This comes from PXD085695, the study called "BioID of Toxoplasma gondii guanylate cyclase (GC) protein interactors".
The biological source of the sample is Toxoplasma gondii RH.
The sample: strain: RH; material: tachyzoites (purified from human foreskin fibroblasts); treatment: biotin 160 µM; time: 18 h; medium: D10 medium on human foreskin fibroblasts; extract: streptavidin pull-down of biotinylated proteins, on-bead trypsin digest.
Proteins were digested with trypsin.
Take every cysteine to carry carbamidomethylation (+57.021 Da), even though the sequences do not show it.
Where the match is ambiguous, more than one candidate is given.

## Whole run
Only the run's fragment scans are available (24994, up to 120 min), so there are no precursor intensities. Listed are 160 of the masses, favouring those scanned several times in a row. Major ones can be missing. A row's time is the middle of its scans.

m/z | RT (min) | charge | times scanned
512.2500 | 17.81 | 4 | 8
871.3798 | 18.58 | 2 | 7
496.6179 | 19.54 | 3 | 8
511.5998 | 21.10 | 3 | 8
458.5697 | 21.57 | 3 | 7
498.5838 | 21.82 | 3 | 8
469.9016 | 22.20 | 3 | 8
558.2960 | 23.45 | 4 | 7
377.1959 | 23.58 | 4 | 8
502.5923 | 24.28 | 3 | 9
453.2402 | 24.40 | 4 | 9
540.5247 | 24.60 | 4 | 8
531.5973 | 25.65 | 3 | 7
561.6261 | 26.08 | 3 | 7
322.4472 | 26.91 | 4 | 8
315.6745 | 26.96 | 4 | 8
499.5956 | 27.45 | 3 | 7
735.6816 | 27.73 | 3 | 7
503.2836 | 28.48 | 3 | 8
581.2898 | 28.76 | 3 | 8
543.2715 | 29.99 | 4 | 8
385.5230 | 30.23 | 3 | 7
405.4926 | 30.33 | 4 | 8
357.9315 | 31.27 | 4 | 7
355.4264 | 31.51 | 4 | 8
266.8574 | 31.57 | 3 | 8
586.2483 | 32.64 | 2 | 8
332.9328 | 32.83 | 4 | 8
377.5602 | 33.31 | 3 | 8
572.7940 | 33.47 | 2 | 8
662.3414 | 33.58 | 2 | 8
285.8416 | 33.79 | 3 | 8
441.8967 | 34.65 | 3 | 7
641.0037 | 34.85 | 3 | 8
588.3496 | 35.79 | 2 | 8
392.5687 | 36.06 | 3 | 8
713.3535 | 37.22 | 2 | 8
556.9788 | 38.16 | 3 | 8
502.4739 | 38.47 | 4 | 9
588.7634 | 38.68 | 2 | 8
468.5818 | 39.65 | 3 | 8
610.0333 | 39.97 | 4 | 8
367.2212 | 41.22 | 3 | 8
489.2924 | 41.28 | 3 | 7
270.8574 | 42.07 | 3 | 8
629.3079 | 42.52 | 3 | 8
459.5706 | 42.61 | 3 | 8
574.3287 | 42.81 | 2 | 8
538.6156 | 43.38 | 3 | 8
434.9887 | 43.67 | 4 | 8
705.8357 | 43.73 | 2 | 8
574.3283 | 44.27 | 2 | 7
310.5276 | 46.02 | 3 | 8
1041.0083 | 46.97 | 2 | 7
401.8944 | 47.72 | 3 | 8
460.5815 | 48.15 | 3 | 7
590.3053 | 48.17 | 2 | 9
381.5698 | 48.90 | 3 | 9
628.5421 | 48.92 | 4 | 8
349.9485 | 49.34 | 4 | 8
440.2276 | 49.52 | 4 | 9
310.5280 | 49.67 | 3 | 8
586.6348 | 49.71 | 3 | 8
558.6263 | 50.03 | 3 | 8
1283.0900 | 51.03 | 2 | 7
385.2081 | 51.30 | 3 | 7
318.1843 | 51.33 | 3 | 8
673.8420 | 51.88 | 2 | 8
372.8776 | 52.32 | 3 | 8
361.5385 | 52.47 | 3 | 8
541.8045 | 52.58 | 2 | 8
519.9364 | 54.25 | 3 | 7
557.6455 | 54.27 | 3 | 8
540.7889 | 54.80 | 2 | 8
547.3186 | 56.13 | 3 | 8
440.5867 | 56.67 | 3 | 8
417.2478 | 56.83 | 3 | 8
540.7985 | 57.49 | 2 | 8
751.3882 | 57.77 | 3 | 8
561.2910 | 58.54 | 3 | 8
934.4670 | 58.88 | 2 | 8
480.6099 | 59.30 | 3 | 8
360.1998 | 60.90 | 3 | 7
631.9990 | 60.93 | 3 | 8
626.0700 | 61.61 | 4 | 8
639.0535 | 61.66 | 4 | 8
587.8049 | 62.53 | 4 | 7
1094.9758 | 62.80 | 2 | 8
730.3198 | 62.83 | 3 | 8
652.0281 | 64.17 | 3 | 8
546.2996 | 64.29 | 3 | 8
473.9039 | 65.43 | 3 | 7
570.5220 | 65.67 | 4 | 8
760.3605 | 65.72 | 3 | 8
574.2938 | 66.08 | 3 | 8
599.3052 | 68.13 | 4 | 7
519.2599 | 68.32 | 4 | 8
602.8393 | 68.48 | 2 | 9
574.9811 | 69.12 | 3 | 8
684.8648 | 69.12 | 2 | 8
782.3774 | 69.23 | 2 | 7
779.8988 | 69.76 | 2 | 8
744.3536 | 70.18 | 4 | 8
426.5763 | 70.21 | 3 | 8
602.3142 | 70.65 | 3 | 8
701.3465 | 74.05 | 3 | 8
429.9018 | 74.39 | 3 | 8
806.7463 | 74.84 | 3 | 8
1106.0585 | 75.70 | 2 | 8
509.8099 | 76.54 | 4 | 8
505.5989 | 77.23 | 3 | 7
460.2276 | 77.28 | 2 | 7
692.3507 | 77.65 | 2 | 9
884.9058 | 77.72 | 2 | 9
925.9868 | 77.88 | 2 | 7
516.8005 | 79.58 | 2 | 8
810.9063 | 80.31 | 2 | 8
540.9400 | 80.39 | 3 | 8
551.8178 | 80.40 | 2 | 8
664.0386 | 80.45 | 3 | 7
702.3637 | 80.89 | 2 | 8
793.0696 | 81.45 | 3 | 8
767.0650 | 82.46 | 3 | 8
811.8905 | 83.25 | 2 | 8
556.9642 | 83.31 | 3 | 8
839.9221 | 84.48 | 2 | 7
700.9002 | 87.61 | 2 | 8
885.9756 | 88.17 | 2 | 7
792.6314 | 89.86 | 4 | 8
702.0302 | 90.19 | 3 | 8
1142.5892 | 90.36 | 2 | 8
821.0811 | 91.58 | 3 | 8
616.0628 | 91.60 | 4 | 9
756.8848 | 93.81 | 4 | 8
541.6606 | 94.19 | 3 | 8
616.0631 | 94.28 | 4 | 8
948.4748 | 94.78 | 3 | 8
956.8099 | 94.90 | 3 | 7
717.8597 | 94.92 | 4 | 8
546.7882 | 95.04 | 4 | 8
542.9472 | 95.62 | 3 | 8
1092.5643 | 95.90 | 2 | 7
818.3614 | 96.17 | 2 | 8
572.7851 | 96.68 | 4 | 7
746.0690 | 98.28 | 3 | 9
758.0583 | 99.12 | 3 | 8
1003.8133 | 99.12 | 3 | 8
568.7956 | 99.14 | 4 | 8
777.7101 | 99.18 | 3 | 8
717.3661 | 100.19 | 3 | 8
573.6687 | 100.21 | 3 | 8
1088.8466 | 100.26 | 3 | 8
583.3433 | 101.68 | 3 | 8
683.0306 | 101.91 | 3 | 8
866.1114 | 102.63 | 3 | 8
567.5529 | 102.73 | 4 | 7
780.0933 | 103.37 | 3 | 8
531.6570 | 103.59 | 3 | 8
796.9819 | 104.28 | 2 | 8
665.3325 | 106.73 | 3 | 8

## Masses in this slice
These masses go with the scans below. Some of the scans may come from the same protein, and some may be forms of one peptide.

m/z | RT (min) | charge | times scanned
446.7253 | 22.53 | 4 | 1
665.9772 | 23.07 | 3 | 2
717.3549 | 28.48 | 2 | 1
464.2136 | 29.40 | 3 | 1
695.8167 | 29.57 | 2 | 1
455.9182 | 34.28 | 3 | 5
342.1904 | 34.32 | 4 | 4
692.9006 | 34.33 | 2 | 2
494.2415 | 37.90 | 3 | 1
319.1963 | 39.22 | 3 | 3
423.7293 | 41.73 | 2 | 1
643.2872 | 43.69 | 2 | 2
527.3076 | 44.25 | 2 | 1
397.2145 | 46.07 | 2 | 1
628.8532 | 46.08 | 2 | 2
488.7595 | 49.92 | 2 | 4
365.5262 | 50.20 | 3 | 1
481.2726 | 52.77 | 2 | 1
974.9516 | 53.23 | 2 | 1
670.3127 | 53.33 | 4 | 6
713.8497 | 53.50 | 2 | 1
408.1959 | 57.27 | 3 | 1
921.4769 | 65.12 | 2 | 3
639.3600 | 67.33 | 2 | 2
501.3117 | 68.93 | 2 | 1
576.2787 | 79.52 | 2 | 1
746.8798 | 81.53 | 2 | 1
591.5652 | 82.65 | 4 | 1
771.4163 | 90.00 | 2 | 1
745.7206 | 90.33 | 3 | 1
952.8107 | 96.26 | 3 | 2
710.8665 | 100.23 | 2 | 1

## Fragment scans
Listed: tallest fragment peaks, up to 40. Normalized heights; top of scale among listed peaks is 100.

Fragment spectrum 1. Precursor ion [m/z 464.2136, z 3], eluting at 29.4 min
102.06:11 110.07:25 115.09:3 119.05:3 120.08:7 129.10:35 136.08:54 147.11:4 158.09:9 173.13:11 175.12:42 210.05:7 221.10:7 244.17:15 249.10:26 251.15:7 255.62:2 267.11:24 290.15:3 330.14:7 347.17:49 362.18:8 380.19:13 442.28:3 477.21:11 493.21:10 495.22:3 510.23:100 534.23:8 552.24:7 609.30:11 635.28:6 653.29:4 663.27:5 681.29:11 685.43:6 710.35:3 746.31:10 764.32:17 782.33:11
Best hit: EHLDGETVYGDR
Reliability: 99%
Peak assignments:
y1	175.12
y2	290.15
y3	347.17
y4	510.23
y4(2+)	255.62
y5	609.30
y6	710.35
b2	267.11
b3	380.19
b4	495.22
b5	552.24
b7	782.33
y1-17	158.09
y3-17	330.14
y4-17	493.21
b2-18	249.10
b3-18	362.18
b4-18	477.21
b5-18	534.23
b7-18	764.32
a1	102.06
internal HL	251.15
Imm-H	110.07
Imm-Y	136.08

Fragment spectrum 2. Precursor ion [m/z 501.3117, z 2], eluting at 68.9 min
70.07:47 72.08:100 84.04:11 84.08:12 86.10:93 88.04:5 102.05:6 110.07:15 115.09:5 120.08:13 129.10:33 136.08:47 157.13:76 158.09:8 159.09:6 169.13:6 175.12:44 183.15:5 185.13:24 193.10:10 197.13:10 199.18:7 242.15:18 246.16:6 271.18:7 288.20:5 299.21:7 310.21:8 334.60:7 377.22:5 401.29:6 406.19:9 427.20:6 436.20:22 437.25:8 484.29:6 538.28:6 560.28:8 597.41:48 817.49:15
Best hit: AIGYPVLIR
Reliability: 99%
Peak assignments:
y1	175.12
y2	288.20
y3	401.29
y5	597.41
y5(2+)	299.21
y7	817.49
b2	185.13
b3	242.15
y1-17	158.09
y2-17	271.18
a2	157.13
internal PV-28	169.13
internal PV	197.13
internal PVL	310.21
Imm-P	70.07
Imm-V	72.08
Imm-L/I	86.10
Imm-Y	136.08

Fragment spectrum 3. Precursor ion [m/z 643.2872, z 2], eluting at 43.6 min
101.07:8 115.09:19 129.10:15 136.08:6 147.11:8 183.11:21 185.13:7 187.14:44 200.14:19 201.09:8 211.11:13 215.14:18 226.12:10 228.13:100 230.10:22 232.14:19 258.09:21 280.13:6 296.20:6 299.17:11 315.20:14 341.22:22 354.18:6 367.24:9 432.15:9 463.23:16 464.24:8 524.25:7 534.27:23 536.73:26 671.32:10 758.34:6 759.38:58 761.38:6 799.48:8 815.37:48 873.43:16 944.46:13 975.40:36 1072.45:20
Best hit: GGVPCGSFYEGR
Reliability: 99%
Peak assignments:
y2	232.14
y4	524.25
y5	671.32
y6	758.34
y7	815.37
y8	975.40
y9	1072.45
y9(2+)	536.73
Imm-Y	136.08
Likely co-fragmented peptide: LNLANPQAGMQK [z=2] - y1 147.11, b2 228.13, b3 341.22, y4 463.23, y5 534.27, y7 759.38, y8 873.43, y9 944.46

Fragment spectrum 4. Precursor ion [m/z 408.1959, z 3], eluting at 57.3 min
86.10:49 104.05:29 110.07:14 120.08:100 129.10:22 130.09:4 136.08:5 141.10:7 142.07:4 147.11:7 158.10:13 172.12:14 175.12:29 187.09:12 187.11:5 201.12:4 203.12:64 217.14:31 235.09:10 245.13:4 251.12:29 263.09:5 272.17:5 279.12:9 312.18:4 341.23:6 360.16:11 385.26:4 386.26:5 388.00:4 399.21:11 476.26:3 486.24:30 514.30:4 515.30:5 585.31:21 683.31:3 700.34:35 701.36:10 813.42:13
Best hit: FMMLDVSSHR
Reliability: 99%
Peak assignments:
y1	175.12
y2	312.18
y3	399.21
y4	486.24
y5	585.31
y6	700.34
y7	813.42
b2	279.12
y6-17	683.31
a2	251.12
internal VS	187.11
internal ML-28	217.14
internal MM-28	235.09
internal ML	245.13
internal MM	263.09
internal MLD	360.16
Imm-L/I	86.10
Imm-M	104.05
Imm-H	110.07
Imm-F	120.08

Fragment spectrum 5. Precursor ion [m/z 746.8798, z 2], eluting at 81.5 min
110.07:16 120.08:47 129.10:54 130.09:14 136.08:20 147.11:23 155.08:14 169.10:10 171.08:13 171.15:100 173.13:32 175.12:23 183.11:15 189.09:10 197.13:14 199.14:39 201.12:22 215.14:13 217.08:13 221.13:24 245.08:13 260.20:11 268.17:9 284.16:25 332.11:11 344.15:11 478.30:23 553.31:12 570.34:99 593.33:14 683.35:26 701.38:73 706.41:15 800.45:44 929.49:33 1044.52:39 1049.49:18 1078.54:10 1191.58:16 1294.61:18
Best hit: VVTDDEQLDAFLK
Reliability: 98%
Peak assignments:
y1	147.11
y2	260.20
y4	478.30
y5	593.33
y6	706.41
y9	1078.54
y11	1294.61
b2	199.14
y1-18	129.10
y1-17	130.09
a2	171.15
internal TDD	332.11
Imm-F	120.08
Likely co-fragmented peptide: ISTFDEVMPALNR [z=2] - y1 175.12, b2 201.12, y5 570.34, y6 701.38, y7 800.45, y8 929.49, y9 1044.52, y10 1191.58

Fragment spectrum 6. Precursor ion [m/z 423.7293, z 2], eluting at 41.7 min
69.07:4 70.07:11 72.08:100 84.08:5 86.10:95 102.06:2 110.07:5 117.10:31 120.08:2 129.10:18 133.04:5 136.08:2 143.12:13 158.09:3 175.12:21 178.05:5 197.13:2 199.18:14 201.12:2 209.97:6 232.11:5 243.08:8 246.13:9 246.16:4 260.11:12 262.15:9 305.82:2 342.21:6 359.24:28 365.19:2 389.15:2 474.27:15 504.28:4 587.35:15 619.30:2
Best hit: VCLDLAR
Reliability: 99%
Peak assignments:
y1	175.12
y2	246.16
y3	359.24
y4	474.27
y5	587.35
b2	260.11
y1-17	158.09
y6-18(2+)	365.19
a2	232.11
internal CLD	389.15
Imm-V	72.08
Imm-L/I	86.10
Imm-C(cam)	133.04

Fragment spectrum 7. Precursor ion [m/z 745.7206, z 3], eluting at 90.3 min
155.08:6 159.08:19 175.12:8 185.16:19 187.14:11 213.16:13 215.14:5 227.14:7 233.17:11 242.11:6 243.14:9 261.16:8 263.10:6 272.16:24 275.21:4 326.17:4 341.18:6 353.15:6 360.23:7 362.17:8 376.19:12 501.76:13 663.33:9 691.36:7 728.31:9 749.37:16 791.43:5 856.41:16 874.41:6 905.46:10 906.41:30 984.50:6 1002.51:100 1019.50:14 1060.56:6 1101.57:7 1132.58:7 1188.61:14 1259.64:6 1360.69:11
Best hit: SALFDVIETASVPGVSEEEKK
Reliability: 99%
Peak assignments:
y2	275.21
y6	749.37
y8	905.46
y9	1002.51
y9(2+)	501.76
y10	1101.57
y11	1188.61
y12	1259.64
y13	1360.69
b2	159.08
b3	272.16
y9-18	984.50
internal PG	155.08
internal VI-28	185.16
internal VI	213.16
internal IE-28	215.14
internal LF-28	233.17
internal IE	243.14
internal LF	261.16
internal FD	263.10
internal SVPG	341.18
internal FDV	362.17
internal LFD	376.19

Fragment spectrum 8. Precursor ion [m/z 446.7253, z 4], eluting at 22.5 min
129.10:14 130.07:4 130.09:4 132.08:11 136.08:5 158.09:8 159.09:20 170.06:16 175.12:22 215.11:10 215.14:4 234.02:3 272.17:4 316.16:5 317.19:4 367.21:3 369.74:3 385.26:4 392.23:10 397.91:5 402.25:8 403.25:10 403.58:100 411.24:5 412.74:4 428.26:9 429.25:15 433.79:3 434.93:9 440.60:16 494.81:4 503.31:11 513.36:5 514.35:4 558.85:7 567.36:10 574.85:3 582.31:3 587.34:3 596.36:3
Best hit: ENMLHQHLAQQHAAR
Reliability: 60%
Peak assignments:
y1	175.12
y3	317.19
y5	582.31
y1-17	158.09

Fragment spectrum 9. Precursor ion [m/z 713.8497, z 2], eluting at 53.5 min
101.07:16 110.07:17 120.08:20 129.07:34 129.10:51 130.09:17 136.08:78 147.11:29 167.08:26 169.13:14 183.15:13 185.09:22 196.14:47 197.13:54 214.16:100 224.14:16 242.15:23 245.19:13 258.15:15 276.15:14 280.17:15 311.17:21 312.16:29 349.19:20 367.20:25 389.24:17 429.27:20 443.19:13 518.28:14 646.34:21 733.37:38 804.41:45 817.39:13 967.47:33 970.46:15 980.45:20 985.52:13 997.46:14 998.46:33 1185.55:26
Best hit: QISMYASGAELEK
Reliability: 99%
Peak assignments:
y1	147.11
y2	276.15
y3	389.24
y4	518.28
y6	646.34
y7	733.37
y8	804.41
y9	967.47
y11	1185.55
b2	242.15
y1-18	129.10
y1-17	130.09
y2-18	258.15
b2-18	224.14
b3-18	311.17
b3-17	312.16
b4-17	443.19
a1	101.07
a2	214.16
internal GA	129.07
Imm-Y	136.08

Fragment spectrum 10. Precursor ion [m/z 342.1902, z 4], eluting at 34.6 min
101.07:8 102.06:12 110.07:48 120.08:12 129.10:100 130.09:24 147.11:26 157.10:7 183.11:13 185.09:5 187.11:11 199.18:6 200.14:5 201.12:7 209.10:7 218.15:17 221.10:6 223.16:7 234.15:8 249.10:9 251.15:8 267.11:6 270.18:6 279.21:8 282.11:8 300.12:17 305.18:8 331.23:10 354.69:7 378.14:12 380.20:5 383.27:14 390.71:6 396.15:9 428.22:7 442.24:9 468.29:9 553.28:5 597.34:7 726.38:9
Best hit: IKPSDVEEHIAK
Reliability: 99%
Peak assignments:
y1	147.11
y2	218.15
y3	331.23
y4	468.29
y5	597.34
y6	726.38
y1-18	129.10
y1-17	130.09
y2-18	200.14
y2-17	201.12
y6-18(2+)	354.69
internal PSD-18	282.11
internal PSD	300.12
internal EEH-18	378.14
internal EHI	380.20
internal EEH	396.15
internal KPSD	428.22
Imm-E	102.06
Imm-H	110.07

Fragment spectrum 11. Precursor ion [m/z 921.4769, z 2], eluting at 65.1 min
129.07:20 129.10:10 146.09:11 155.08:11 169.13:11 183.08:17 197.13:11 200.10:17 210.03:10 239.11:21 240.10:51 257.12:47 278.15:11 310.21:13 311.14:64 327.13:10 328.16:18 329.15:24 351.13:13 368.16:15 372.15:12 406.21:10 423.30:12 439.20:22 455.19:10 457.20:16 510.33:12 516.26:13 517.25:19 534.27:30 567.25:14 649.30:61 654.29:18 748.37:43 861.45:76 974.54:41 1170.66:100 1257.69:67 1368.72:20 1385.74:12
Best hit: EAQQQSPVILVDQQMK
Reliability: 99%
Peak assignments:
y2	278.15
y3	406.21
y4	534.27
y5	649.30
y6	748.37
y7	861.45
y8	974.54
y10	1170.66
y11	1257.69
y12	1385.74
b3	329.15
b4	457.20
y1-18	129.10
y4-18	516.26
y4-17	517.25
y12-17	1368.72
b2-18	183.08
b3-18	311.14
b4-18	439.20
b5-18	567.25
b6-18	654.29
internal PV-28	169.13
internal PV	197.13
internal AQ	200.10
internal QQ	257.12
internal PVI	310.21
internal AQQ	328.16
internal DQQ	372.15
internal PVIL	423.30

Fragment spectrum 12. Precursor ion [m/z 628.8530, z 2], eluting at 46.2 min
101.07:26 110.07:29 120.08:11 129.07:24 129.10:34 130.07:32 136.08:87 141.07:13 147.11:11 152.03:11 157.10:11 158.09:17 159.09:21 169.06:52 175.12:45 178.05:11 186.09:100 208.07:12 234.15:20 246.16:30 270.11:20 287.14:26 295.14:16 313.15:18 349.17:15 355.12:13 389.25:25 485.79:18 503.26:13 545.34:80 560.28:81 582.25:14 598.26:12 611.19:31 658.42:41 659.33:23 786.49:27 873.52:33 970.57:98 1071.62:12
Best hit: GQTPSQIGVTLR
Reliability: 99%
Peak assignments:
y1	175.12
y3	389.25
y5	545.34
y6	658.42
y7	786.49
y8	873.52
y9	970.57
y9(2+)	485.79
y10	1071.62
b2	186.09
b3	287.14
b2-17	169.06
b3-17	270.11
b6-17	582.25
a2	158.09
internal GV-28	129.10
internal GV	157.10
internal PSQ-18	295.14
internal PSQ	313.15
Imm-Q	101.07

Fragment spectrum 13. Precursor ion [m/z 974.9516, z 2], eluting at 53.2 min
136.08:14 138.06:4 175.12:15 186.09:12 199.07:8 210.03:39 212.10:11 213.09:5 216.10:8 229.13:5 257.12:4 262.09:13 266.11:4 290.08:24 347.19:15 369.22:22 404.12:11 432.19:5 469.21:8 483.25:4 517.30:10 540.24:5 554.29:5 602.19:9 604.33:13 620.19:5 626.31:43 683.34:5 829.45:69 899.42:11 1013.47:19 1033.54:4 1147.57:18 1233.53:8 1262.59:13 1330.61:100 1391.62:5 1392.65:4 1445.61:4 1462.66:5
Best hit: GAGAETAEDGGGFPGASGIAEK
Reliability: 99%
Peak assignments:
y3	347.19
y5	517.30
y6	604.33
y9	829.45
y11	1033.54
y13	1147.57
y14	1262.59
y15	1391.62
y16	1462.66
b3	186.09
b4	257.12
b6-18	469.21
b7-18	540.24
a4	229.13
internal GAS	216.10
internal PGASGI	483.25

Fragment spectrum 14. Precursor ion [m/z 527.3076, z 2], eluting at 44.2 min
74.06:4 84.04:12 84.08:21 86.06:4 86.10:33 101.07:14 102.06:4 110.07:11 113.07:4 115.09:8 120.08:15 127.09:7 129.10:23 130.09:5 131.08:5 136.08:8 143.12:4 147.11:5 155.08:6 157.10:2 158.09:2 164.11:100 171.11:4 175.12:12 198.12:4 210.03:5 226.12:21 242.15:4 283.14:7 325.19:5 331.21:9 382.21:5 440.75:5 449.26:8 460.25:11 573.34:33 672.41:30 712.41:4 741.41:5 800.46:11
Best hit: VGPQVIEGVR
Reliability: 99%
Peak assignments:
y1	175.12
y3	331.21
y4	460.25
y5	573.34
y6	672.41
y7	800.46
y8(2+)	449.26
b2	157.10
b4	382.21
y1-17	158.09
y8-17(2+)	440.75
a2	129.10
internal GPQ	283.14
internal PQV	325.19
Imm-E-18	84.04
Imm-L/I	86.10
Imm-Q	101.07
Imm-E	102.06

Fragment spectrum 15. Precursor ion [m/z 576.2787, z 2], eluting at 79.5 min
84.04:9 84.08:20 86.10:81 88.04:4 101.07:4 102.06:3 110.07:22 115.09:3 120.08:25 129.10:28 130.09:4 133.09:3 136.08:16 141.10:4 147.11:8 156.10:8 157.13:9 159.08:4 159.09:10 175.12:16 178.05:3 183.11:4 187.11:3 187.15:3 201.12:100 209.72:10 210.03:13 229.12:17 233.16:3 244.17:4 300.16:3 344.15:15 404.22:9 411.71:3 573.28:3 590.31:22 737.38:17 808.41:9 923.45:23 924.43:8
Best hit: DIDAFWQTR
Reliability: 99%
Peak assignments:
y1	175.12
y3	404.22
y4	590.31
y5	737.38
y6	808.41
y7	923.45
b2	229.12
b3	344.15
y4-17	573.28
a1	88.04
a2	201.12
internal IDA	300.16
Imm-Q-17	84.04
Imm-L/I	86.10
Imm-Q	101.07
Imm-F	120.08
Imm-W	159.09

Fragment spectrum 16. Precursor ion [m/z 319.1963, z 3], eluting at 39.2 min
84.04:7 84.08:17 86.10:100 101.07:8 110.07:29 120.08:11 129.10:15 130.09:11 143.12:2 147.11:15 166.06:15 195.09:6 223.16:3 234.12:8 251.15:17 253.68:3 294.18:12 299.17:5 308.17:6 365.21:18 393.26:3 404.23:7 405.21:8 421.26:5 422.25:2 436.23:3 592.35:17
Best hit: LIHGIQFK
Reliability: 99%
Peak assignments:
y1	147.11
y2	294.18
y5	592.35
y6(2+)	365.21
b4	421.26
y1-18	129.10
y1-17	130.09
y3-18	404.23
y3-17	405.21
a4	393.26
internal HG	195.09
internal IH-28	223.16
internal IH	251.15
internal GIQ	299.17
internal IHG	308.17
internal HGIQ	436.23
Imm-Q-17	84.04
Imm-K-17	84.08
Imm-L/I	86.10
Imm-Q	101.07
Imm-H	110.07
Imm-F	120.08

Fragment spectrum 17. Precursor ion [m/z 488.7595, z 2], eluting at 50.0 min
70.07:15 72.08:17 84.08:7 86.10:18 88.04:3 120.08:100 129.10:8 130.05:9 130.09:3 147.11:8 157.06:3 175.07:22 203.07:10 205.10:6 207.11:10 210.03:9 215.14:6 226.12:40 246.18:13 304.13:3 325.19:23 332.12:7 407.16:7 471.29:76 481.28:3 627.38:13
Best hit: DSFGVPQVK
Reliability: 99%
Peak assignments:
y1	147.11
y2	246.18
y4	471.29
y6	627.38
b2	203.07
b4	407.16
y1-18	129.10
y1-17	130.09
b3-18	332.12
a1	88.04
a2	175.07
internal FG	205.10
internal PQ	226.12
internal VPQ	325.19
Imm-P	70.07
Imm-V	72.08
Imm-K-17	84.08
Imm-F	120.08

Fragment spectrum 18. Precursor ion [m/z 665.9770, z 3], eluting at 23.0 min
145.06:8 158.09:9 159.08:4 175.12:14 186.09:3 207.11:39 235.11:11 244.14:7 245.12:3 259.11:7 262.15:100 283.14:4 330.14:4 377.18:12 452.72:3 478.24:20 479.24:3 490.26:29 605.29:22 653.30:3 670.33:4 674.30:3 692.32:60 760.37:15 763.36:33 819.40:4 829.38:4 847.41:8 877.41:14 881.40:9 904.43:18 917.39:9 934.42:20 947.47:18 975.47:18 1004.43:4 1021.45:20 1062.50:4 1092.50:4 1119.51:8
Best hit: AYSRPGQSGASGNASDLDSR
Reliability: 99%
Peak assignments:
y1	175.12
y2	262.15
y3	377.18
y4	490.26
y5	605.29
y6	692.32
y7	763.36
y8	877.41
y9	934.42
y10	1021.45
y11	1092.50
y18(2+)	881.40
b2	235.11
b4	478.24
b7	760.37
b8	847.41
b9	904.43
b9(2+)	452.72
b10	975.47
b11	1062.50
b12	1119.51
y1-17	158.09
y2-18	244.14
y2-17	245.12
y6-18	674.30
y9-17	917.39
y10-17	1004.43
y17-17(2+)	829.38
a2	207.11
a10	947.47
internal SG	145.06
internal AS	159.08
internal GQ	186.09
internal SGN	259.11
internal PGQ	283.14
internal GQSG	330.14

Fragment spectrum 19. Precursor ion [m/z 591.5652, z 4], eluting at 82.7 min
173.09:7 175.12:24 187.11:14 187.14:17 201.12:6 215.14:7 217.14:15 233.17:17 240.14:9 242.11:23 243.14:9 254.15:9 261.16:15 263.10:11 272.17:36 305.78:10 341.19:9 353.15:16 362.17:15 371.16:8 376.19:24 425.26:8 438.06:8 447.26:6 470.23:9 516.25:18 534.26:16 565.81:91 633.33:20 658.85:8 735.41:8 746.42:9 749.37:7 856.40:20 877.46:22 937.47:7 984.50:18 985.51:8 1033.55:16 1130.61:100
Compared with scan 7, this peptide measures about 128.09 Da heavier. Moved by the same mass, divided by the ion's charge: scan 7's y6 to 877.46 (y7 here), y8 to 1033.55 (y9 here), y9 to 1130.61 (y10 here), y9(2+) to 565.81 (y10(2+) here).
Best hit: SALFDVIETASVPGVSEEEKKK
Reliability: 90%
Peak assignments:
y7	877.46
y9	1033.55
y10	1130.61
y10(2+)	565.81
y12(2+)	658.85
b5	534.26
b6	633.33
b7	746.42
b3-18	254.15
b5-18	516.25
internal TA	173.09
internal SV	187.11
internal IE-28	215.14
internal LF-28	233.17
internal IE	243.14
internal LF	261.16
internal FD	263.10
internal SVPG	341.19
internal FDV	362.17
internal LFD	376.19
internal PGVSE	470.23

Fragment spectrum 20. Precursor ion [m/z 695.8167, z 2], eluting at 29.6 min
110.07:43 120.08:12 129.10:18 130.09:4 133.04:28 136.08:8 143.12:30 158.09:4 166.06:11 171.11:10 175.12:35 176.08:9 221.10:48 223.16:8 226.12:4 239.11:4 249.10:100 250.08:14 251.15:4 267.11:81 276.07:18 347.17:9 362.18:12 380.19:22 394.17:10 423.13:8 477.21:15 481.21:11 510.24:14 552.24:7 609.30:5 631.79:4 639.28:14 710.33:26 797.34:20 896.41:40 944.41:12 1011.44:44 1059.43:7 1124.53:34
Same neutral mass as scan 1, in a different charge state and at about the same time. The peaks in common include that scan's b2, b3, b5, y1, y3, y4 and y5.
Best hit: EHLDGETVYGDR
Reliability: 99%
Peak assignments:
y1	175.12
y3	347.17
y4	510.24
y5	609.30
y8	896.41
y9	1011.44
y10	1124.53
b2	267.11
b3	380.19
b5	552.24
y1-17	158.09
b2-18	249.10
b3-18	362.18
b4-18	477.21
a2	239.11
internal HL-28	223.16
internal HL	251.15
Imm-H	110.07
Imm-Y	136.08

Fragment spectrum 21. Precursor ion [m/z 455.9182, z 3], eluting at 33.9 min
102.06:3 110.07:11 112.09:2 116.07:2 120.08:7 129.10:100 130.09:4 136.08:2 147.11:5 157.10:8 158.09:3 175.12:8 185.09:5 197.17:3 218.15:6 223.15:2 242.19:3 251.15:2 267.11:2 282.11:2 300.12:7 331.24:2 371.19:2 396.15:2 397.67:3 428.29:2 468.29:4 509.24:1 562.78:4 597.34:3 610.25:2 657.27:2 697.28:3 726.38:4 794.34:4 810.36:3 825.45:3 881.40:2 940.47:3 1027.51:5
Same neutral mass as scan 10, in a different charge state. Recurring here: that scan's y1, y2, y3, y4, y5 and y6.
Best hit: IKPSDVEEHIAK
Reliability: 99%
Peak assignments:
y1	147.11
y2	218.15
y3	331.24
y4	468.29
y5	597.34
y6	726.38
y7	825.45
y8	940.47
y9	1027.51
y10(2+)	562.78
b2	242.19
y1-18	129.10
y1-17	130.09
internal PSD-18	282.11
internal PSD	300.12
internal EEH	396.15
internal EEHI	509.24
internal PSDVEE	657.27
Imm-E	102.06
Imm-H	110.07

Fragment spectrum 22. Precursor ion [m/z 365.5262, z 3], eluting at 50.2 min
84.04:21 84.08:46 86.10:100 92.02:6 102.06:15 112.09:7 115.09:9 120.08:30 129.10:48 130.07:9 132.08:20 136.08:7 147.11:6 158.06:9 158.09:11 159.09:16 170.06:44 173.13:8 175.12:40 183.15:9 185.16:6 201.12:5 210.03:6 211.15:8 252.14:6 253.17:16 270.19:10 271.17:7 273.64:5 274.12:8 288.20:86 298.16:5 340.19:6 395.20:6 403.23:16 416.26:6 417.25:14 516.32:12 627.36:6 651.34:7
Best hit: WKEFTDLR
Reliability: 99%
Peak assignments:
y1	175.12
y2	288.20
y3	403.23
y5	651.34
b2(2+)	158.09
y2-18	270.19
y2-17	271.17
b2-17	298.16
Imm-E-18	84.04
Imm-K-17	84.08
Imm-L/I	86.10
Imm-E	102.06
Imm-R-17	112.09
Imm-F	120.08
Imm-W	159.09

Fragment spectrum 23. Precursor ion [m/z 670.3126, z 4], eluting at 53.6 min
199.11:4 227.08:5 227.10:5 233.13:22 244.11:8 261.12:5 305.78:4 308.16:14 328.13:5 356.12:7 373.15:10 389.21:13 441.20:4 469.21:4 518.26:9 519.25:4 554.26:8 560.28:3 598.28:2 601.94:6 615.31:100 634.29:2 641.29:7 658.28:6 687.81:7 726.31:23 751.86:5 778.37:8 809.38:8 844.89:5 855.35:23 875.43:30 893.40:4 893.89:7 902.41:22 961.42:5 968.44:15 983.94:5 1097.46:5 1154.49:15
Best hit: unidentified

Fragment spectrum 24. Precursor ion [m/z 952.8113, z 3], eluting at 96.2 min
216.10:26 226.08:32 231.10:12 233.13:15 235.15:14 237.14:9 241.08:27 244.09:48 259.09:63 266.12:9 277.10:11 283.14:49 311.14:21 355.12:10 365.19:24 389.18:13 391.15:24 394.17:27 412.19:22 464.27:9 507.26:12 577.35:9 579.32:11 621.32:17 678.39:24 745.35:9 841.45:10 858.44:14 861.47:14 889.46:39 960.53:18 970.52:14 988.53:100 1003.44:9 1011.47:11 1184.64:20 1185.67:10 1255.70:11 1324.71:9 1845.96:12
Best hit: FYTLVQHVPVASFENLKTEYVNEE
Reliability: 90%
Peak assignments:
y2	277.10
y3	391.15
y8	1011.47
b2	311.14
b3	412.19
b7	889.46
b8	988.53
b10	1184.64
b11	1255.70
b16	1845.96
y2-18	259.09
b3-18	394.17
b4-18	507.26
b8-18	970.52
b12-18	1324.71
b15-17(2+)	858.44
a2	283.14
a7	861.47
a8	960.53
internal EN-28	216.10
internal EN-18	226.08
internal TE	231.10
internal HV	237.14
internal EN	244.09
internal QH	266.12
internal VQH	365.19
internal VQHV	464.27

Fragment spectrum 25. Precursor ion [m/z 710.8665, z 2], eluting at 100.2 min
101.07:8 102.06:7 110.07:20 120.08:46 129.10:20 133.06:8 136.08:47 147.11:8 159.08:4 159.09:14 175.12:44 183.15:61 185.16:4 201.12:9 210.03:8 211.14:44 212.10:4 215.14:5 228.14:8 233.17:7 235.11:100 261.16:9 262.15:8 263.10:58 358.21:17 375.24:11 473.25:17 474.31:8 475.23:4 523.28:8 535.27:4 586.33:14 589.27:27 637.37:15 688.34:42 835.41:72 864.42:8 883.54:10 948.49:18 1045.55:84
Best hit: DFLPLFVNANDR
Reliability: 99%
Peak assignments:
y1	175.12
y4	475.23
y5	589.27
y6	688.34
y7	835.41
y8	948.49
y9	1045.55
y9(2+)	523.28
b2	263.10
b4	473.25
b5	586.33
a2	235.11
internal LP-28	183.15
internal LP	211.14
internal FL-28	233.17
internal FL	261.16
internal FLP	358.21
Imm-F	120.08

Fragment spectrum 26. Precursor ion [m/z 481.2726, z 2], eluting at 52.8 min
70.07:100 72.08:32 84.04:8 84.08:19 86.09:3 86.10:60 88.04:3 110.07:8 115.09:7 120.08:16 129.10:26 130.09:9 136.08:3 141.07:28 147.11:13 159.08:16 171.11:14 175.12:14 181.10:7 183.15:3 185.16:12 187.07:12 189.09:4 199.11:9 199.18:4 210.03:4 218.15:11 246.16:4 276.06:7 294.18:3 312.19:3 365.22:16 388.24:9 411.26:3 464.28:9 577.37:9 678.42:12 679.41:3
Best hit: ADPTLVFAK
Reliability: 99%
Peak assignments:
y1	147.11
y2	218.15
y3	365.22
y4	464.28
y5	577.37
y6	678.42
y7(2+)	388.24
b2	187.07
y1-18	129.10
y1-17	130.09
a2	159.08
internal PT-28	171.11
internal PT-18	181.10
internal PT	199.11
internal PTL-18	294.18
internal PTL	312.19
internal PTLV	411.26
Imm-P	70.07
Imm-V	72.08
Imm-K-17	84.08
Imm-L/I	86.10
Imm-D	88.04
Imm-F	120.08

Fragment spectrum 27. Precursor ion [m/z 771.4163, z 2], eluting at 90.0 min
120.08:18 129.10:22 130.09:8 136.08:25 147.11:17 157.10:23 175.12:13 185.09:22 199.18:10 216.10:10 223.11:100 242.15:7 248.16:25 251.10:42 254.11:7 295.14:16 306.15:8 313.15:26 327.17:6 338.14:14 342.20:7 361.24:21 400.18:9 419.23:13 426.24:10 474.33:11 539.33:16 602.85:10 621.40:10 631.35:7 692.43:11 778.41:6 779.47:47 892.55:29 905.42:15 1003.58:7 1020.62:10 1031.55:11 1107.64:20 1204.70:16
Best hit: SYSPSQISAFILTK
Reliability: 99%
Peak assignments:
y1	147.11
y2	248.16
y3	361.24
y4	474.33
y5	621.40
y6	692.43
y7	779.47
y8	892.55
y9	1020.62
y10	1107.64
y11	1204.70
y11(2+)	602.85
b2	251.10
b3	338.14
y1-18	129.10
y1-17	130.09
y9-17	1003.58
a2	223.11
internal SP-28	157.10
internal SP	185.09
internal SQ	216.10
internal QI	242.15
internal PSQ-18	295.14
internal SAF	306.15
internal PSQ	313.15
internal SPSQ	400.18
internal ISAF	419.23
internal PSQI	426.24
Imm-F	120.08
Imm-Y	136.08

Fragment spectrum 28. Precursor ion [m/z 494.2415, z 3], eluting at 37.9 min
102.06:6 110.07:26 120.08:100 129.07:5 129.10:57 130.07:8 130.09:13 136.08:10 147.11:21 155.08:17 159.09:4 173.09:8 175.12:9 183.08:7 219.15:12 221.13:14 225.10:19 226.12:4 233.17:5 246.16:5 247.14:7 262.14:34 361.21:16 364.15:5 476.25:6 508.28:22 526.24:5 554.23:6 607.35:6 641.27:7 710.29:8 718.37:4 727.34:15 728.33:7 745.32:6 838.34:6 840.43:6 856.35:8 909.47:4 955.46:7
Best hit: EAFSHSSQVFVDK
Reliability: 99%
Peak assignments:
y1	147.11
y2	262.14
y3	361.21
y4	508.28
y5	607.35
y8	909.47
y1-18	129.10
y1-17	130.09
y6-17	718.37
b2-18	183.08
b5-18	554.23
b6-18	641.27
b8-18	856.35
a1	102.06
a2	173.09
internal VF-28	219.15
internal SH	225.10
internal VF	247.14
Imm-H	110.07
Imm-F	120.08

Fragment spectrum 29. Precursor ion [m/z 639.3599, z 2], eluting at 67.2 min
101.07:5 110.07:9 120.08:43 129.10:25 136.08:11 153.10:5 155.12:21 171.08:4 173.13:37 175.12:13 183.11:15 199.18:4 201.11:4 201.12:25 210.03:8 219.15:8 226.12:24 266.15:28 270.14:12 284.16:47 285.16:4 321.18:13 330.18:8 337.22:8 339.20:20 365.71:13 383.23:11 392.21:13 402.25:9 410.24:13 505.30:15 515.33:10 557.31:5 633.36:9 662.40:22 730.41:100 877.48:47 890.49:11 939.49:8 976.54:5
Best hit: LSTVFPQLASSK
Reliability: 99%
Peak assignments:
y3	321.18
y4	392.21
y5	505.30
y6	633.36
y7	730.41
y7(2+)	365.71
y8	877.48
y9	976.54
b2	201.12
y1-18	129.10
b2-18	183.11
b3-18	284.16
b4-18	383.23
a2	173.13
internal PQ	226.12
internal PQL	339.20
internal PQLA	410.24
Imm-Q	101.07
Imm-F	120.08
Likely co-fragmented peptide: IIRQEPSDSPMFIINR [z=3] - y1 175.12, y3 402.25, y4 515.33, y5 662.40, y7 890.49, b8 939.49

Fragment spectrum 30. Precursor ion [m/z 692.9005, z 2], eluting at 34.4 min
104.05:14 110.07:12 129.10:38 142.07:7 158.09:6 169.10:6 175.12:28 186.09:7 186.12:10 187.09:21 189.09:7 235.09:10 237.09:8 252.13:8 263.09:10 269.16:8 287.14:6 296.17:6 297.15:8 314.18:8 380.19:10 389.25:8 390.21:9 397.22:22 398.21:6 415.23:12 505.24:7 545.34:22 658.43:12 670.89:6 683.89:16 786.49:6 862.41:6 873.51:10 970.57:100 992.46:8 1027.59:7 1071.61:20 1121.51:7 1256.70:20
Compared with scan 12, the neutral mass is about 128.10 Da heavier. Shared peaks include scan 12's y1, y3, y5, y6, y7, y8, y9 and y10. Moved by the same mass: that scan's b2 to 314.18 (b3 here), b3 to 415.23 (b4 here).
Best hit: KGQTPSQIGVTLR
Reliability: 99%
Peak assignments:
y1	175.12
y3	389.25
y5	545.34
y6	658.43
y7	786.49
y8	873.51
y9	970.57
y10	1071.61
y12	1256.70
b2	186.12
b3	314.18
b4	415.23
y1-17	158.09
b2-17	169.10
b3-18	296.17
b3-17	297.15
b4-18	397.22
prec-18(2+)	683.89
internal GQ	186.09
internal GQT	287.14

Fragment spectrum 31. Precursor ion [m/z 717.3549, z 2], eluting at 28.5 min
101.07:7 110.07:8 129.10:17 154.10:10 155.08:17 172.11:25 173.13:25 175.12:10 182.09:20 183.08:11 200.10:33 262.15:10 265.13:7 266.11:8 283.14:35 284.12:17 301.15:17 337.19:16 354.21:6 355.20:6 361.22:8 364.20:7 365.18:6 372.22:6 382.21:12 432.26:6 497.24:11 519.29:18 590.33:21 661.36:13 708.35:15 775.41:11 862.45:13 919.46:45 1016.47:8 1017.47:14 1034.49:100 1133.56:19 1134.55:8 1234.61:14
Best hit: QATVN[+0.9840]GSNAASAVSR
Reliability: 99%
Peak assignments:
y1	175.12
y2	262.15
y3	361.22
y4	432.26
y5	519.29
y6	590.33
y7	661.36
y8	775.41
y9	862.45
y10	919.46
y11	1034.49
y12	1133.56
y13	1234.61
b2	200.10
b3	301.15
y11-18	1016.47
y11-17	1017.47
b2-18	182.09
b2-17	183.08
b3-18	283.14
b3-17	284.12
b4-18	382.21
b5-18	497.24
a1	101.07
a2	172.11
prec-18(2+)	708.35

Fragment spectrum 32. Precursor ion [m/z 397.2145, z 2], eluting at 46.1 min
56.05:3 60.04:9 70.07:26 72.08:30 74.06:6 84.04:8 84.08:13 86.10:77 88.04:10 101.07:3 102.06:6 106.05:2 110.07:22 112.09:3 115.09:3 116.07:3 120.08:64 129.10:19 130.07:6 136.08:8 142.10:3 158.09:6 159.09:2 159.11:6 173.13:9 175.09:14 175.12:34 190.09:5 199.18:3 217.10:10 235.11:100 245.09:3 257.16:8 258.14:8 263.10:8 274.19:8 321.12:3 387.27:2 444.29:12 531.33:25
Best hit: DFSGIVR
Reliability: 95%
Peak assignments:
y1	175.12
y2	274.19
y3	387.27
y4	444.29
y5	531.33
b2	263.10
y1-17	158.09
y2-17	257.16
b2-18	245.09
a1	88.04
a2	235.11
internal SGI	258.14
Imm-S	60.04
Imm-V	72.08
Imm-L/I	86.10
Imm-R-17	112.09
Imm-F	120.08

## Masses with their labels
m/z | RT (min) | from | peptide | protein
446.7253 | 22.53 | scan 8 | ENMLHQHLAQQHAAR (uncertain) | CCR4-Not complex component, Not1 domain-containing protein, conserved (A0A0F7V4D2), if the peptide is right
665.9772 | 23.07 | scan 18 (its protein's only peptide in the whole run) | AYSRPGQSGASGNASDLDSR | Rab 5 (B9QP57) (rests on one peptide)
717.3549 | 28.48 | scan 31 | QATVN[+0.9840]GSNAASAVSR | Eukaryotic translation initiation factor 2A (A0A125YPC2)
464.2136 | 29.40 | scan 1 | EHLDGETVYGDR | NADH:ubiquinone reductase (non-electrogenic) (A0A0F7UUH3)
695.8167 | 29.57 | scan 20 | EHLDGETVYGDR | NADH:ubiquinone reductase (non-electrogenic) (A0A0F7UUH3)
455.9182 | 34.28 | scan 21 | IKPSDVEEHIAK | 40S ribosomal protein S13, putative (A0A125YSG6)
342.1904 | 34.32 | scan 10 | IKPSDVEEHIAK | 40S ribosomal protein S13, putative (A0A125YSG6)
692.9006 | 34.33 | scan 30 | KGQTPSQIGVTLR | 40S ribosomal protein S13, putative (A0A125YSG6)
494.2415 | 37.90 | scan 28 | EAFSHSSQVFVDK | Carbamoyl phosphate synthetase II (B9QN40)
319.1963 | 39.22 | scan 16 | LIHGIQFK | 60s ribosomal protein L31, putative (B9Q1A7)
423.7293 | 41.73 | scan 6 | VCLDLAR | NADH:ubiquinone reductase (non-electrogenic) (A0A0F7UUH3)
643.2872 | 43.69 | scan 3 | GGVPCGSFYEGR | NADH:ubiquinone reductase (non-electrogenic) (A0A0F7UUH3)
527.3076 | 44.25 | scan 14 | VGPQVIEGVR | Myosin-B/C (O00936)
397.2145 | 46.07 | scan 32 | DFSGIVR | Myosin-B/C (O00936)
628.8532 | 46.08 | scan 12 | GQTPSQIGVTLR | 40S ribosomal protein S13, putative (A0A125YSG6)
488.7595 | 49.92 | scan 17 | DSFGVPQVK | 40S ribosomal protein S13, putative (A0A125YSG6)
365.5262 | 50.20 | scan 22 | WKEFTDLR | Carbamoyl phosphate synthetase II (B9QN40)
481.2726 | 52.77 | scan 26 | ADPTLVFAK | Myosin-B/C (O00936)
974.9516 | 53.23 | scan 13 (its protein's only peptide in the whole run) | GAGAETAEDGGGFPGASGIAEK | Actin like protein ALP2a (B6KB45) (rests on one peptide)
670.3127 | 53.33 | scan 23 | not assigned | -
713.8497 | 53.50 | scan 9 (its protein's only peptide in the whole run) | QISMYASGAELEK | phosphatidylserine decarboxylase (V5BMG0) (rests on one peptide)
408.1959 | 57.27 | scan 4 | FMMLDVSSHR | Myosin-B/C (O00936)
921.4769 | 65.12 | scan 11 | EAQQQSPVILVDQQMK | NADH:ubiquinone reductase (non-electrogenic) (A0A0F7UUH3)
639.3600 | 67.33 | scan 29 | LSTVFPQLASSK | NADH:ubiquinone reductase (non-electrogenic) (A0A0F7UUH3)
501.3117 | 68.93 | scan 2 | AIGYPVLIR | Carbamoyl phosphate synthetase II (B9QN40)
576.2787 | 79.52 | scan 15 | DIDAFWQTR | CCR4-Not complex component, Not1 domain-containing protein, conserved (A0A0F7V4D2)
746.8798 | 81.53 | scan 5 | VVTDDEQLDAFLK | Carbamoyl phosphate synthetase II (B9QN40)
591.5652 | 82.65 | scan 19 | SALFDVIETASVPGVSEEEKKK | NADH:ubiquinone reductase (non-electrogenic) (A0A0F7UUH3)
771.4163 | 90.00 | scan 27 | SYSPSQISAFILTK | Heat shock protein (B6KHU4)
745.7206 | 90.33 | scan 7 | SALFDVIETASVPGVSEEEKK | NADH:ubiquinone reductase (non-electrogenic) (A0A0F7UUH3)
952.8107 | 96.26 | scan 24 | FYTLVQHVPVASFENLKTEYVNEE | 60s ribosomal protein L31, putative (B9Q1A7)
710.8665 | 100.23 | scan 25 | DFLPLFVNANDR | Carbamoyl phosphate synthetase II (B9QN40)

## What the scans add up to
- Scans 1, 3, 6, 7, 11, 19, 20 and 29: 7 peptides of NADH:ubiquinone reductase (non-electrogenic) (BN1205_039320, A0A0F7UUH3). These scans cover residues 163-174, 241-262, 382-388, 395-410, 460-471 and 605-616 of its 618 residues.
- Scans 2, 5, 22, 25 and 28: 5 peptides of Carbamoyl phosphate synthetase II (BN1205_030630, B9QN40). These scans cover residues 412-423, 636-644, 669-681, 1259-1266 and 1294-1306 of its 1699 residues.
- Scans 4, 14, 26 and 32: 4 peptides of Myosin-B/C (O00936). These scans cover residues 55-63, 258-267, 424-433 and 1050-1056 of its 1171 residues.
- Scans 10, 12, 17, 21 and 30: 4 peptides of 40S ribosomal protein S13, putative (BN1205_017665, A0A125YSG6). These scans cover residues 28-39 and 43-64 of its 151 residues.
- Scans 16 and 24: 2 peptides of 60s ribosomal protein L31, putative (BN1205_080490, B9Q1A7). These scans cover residues 27-34 and 97-120 of its 120 residues.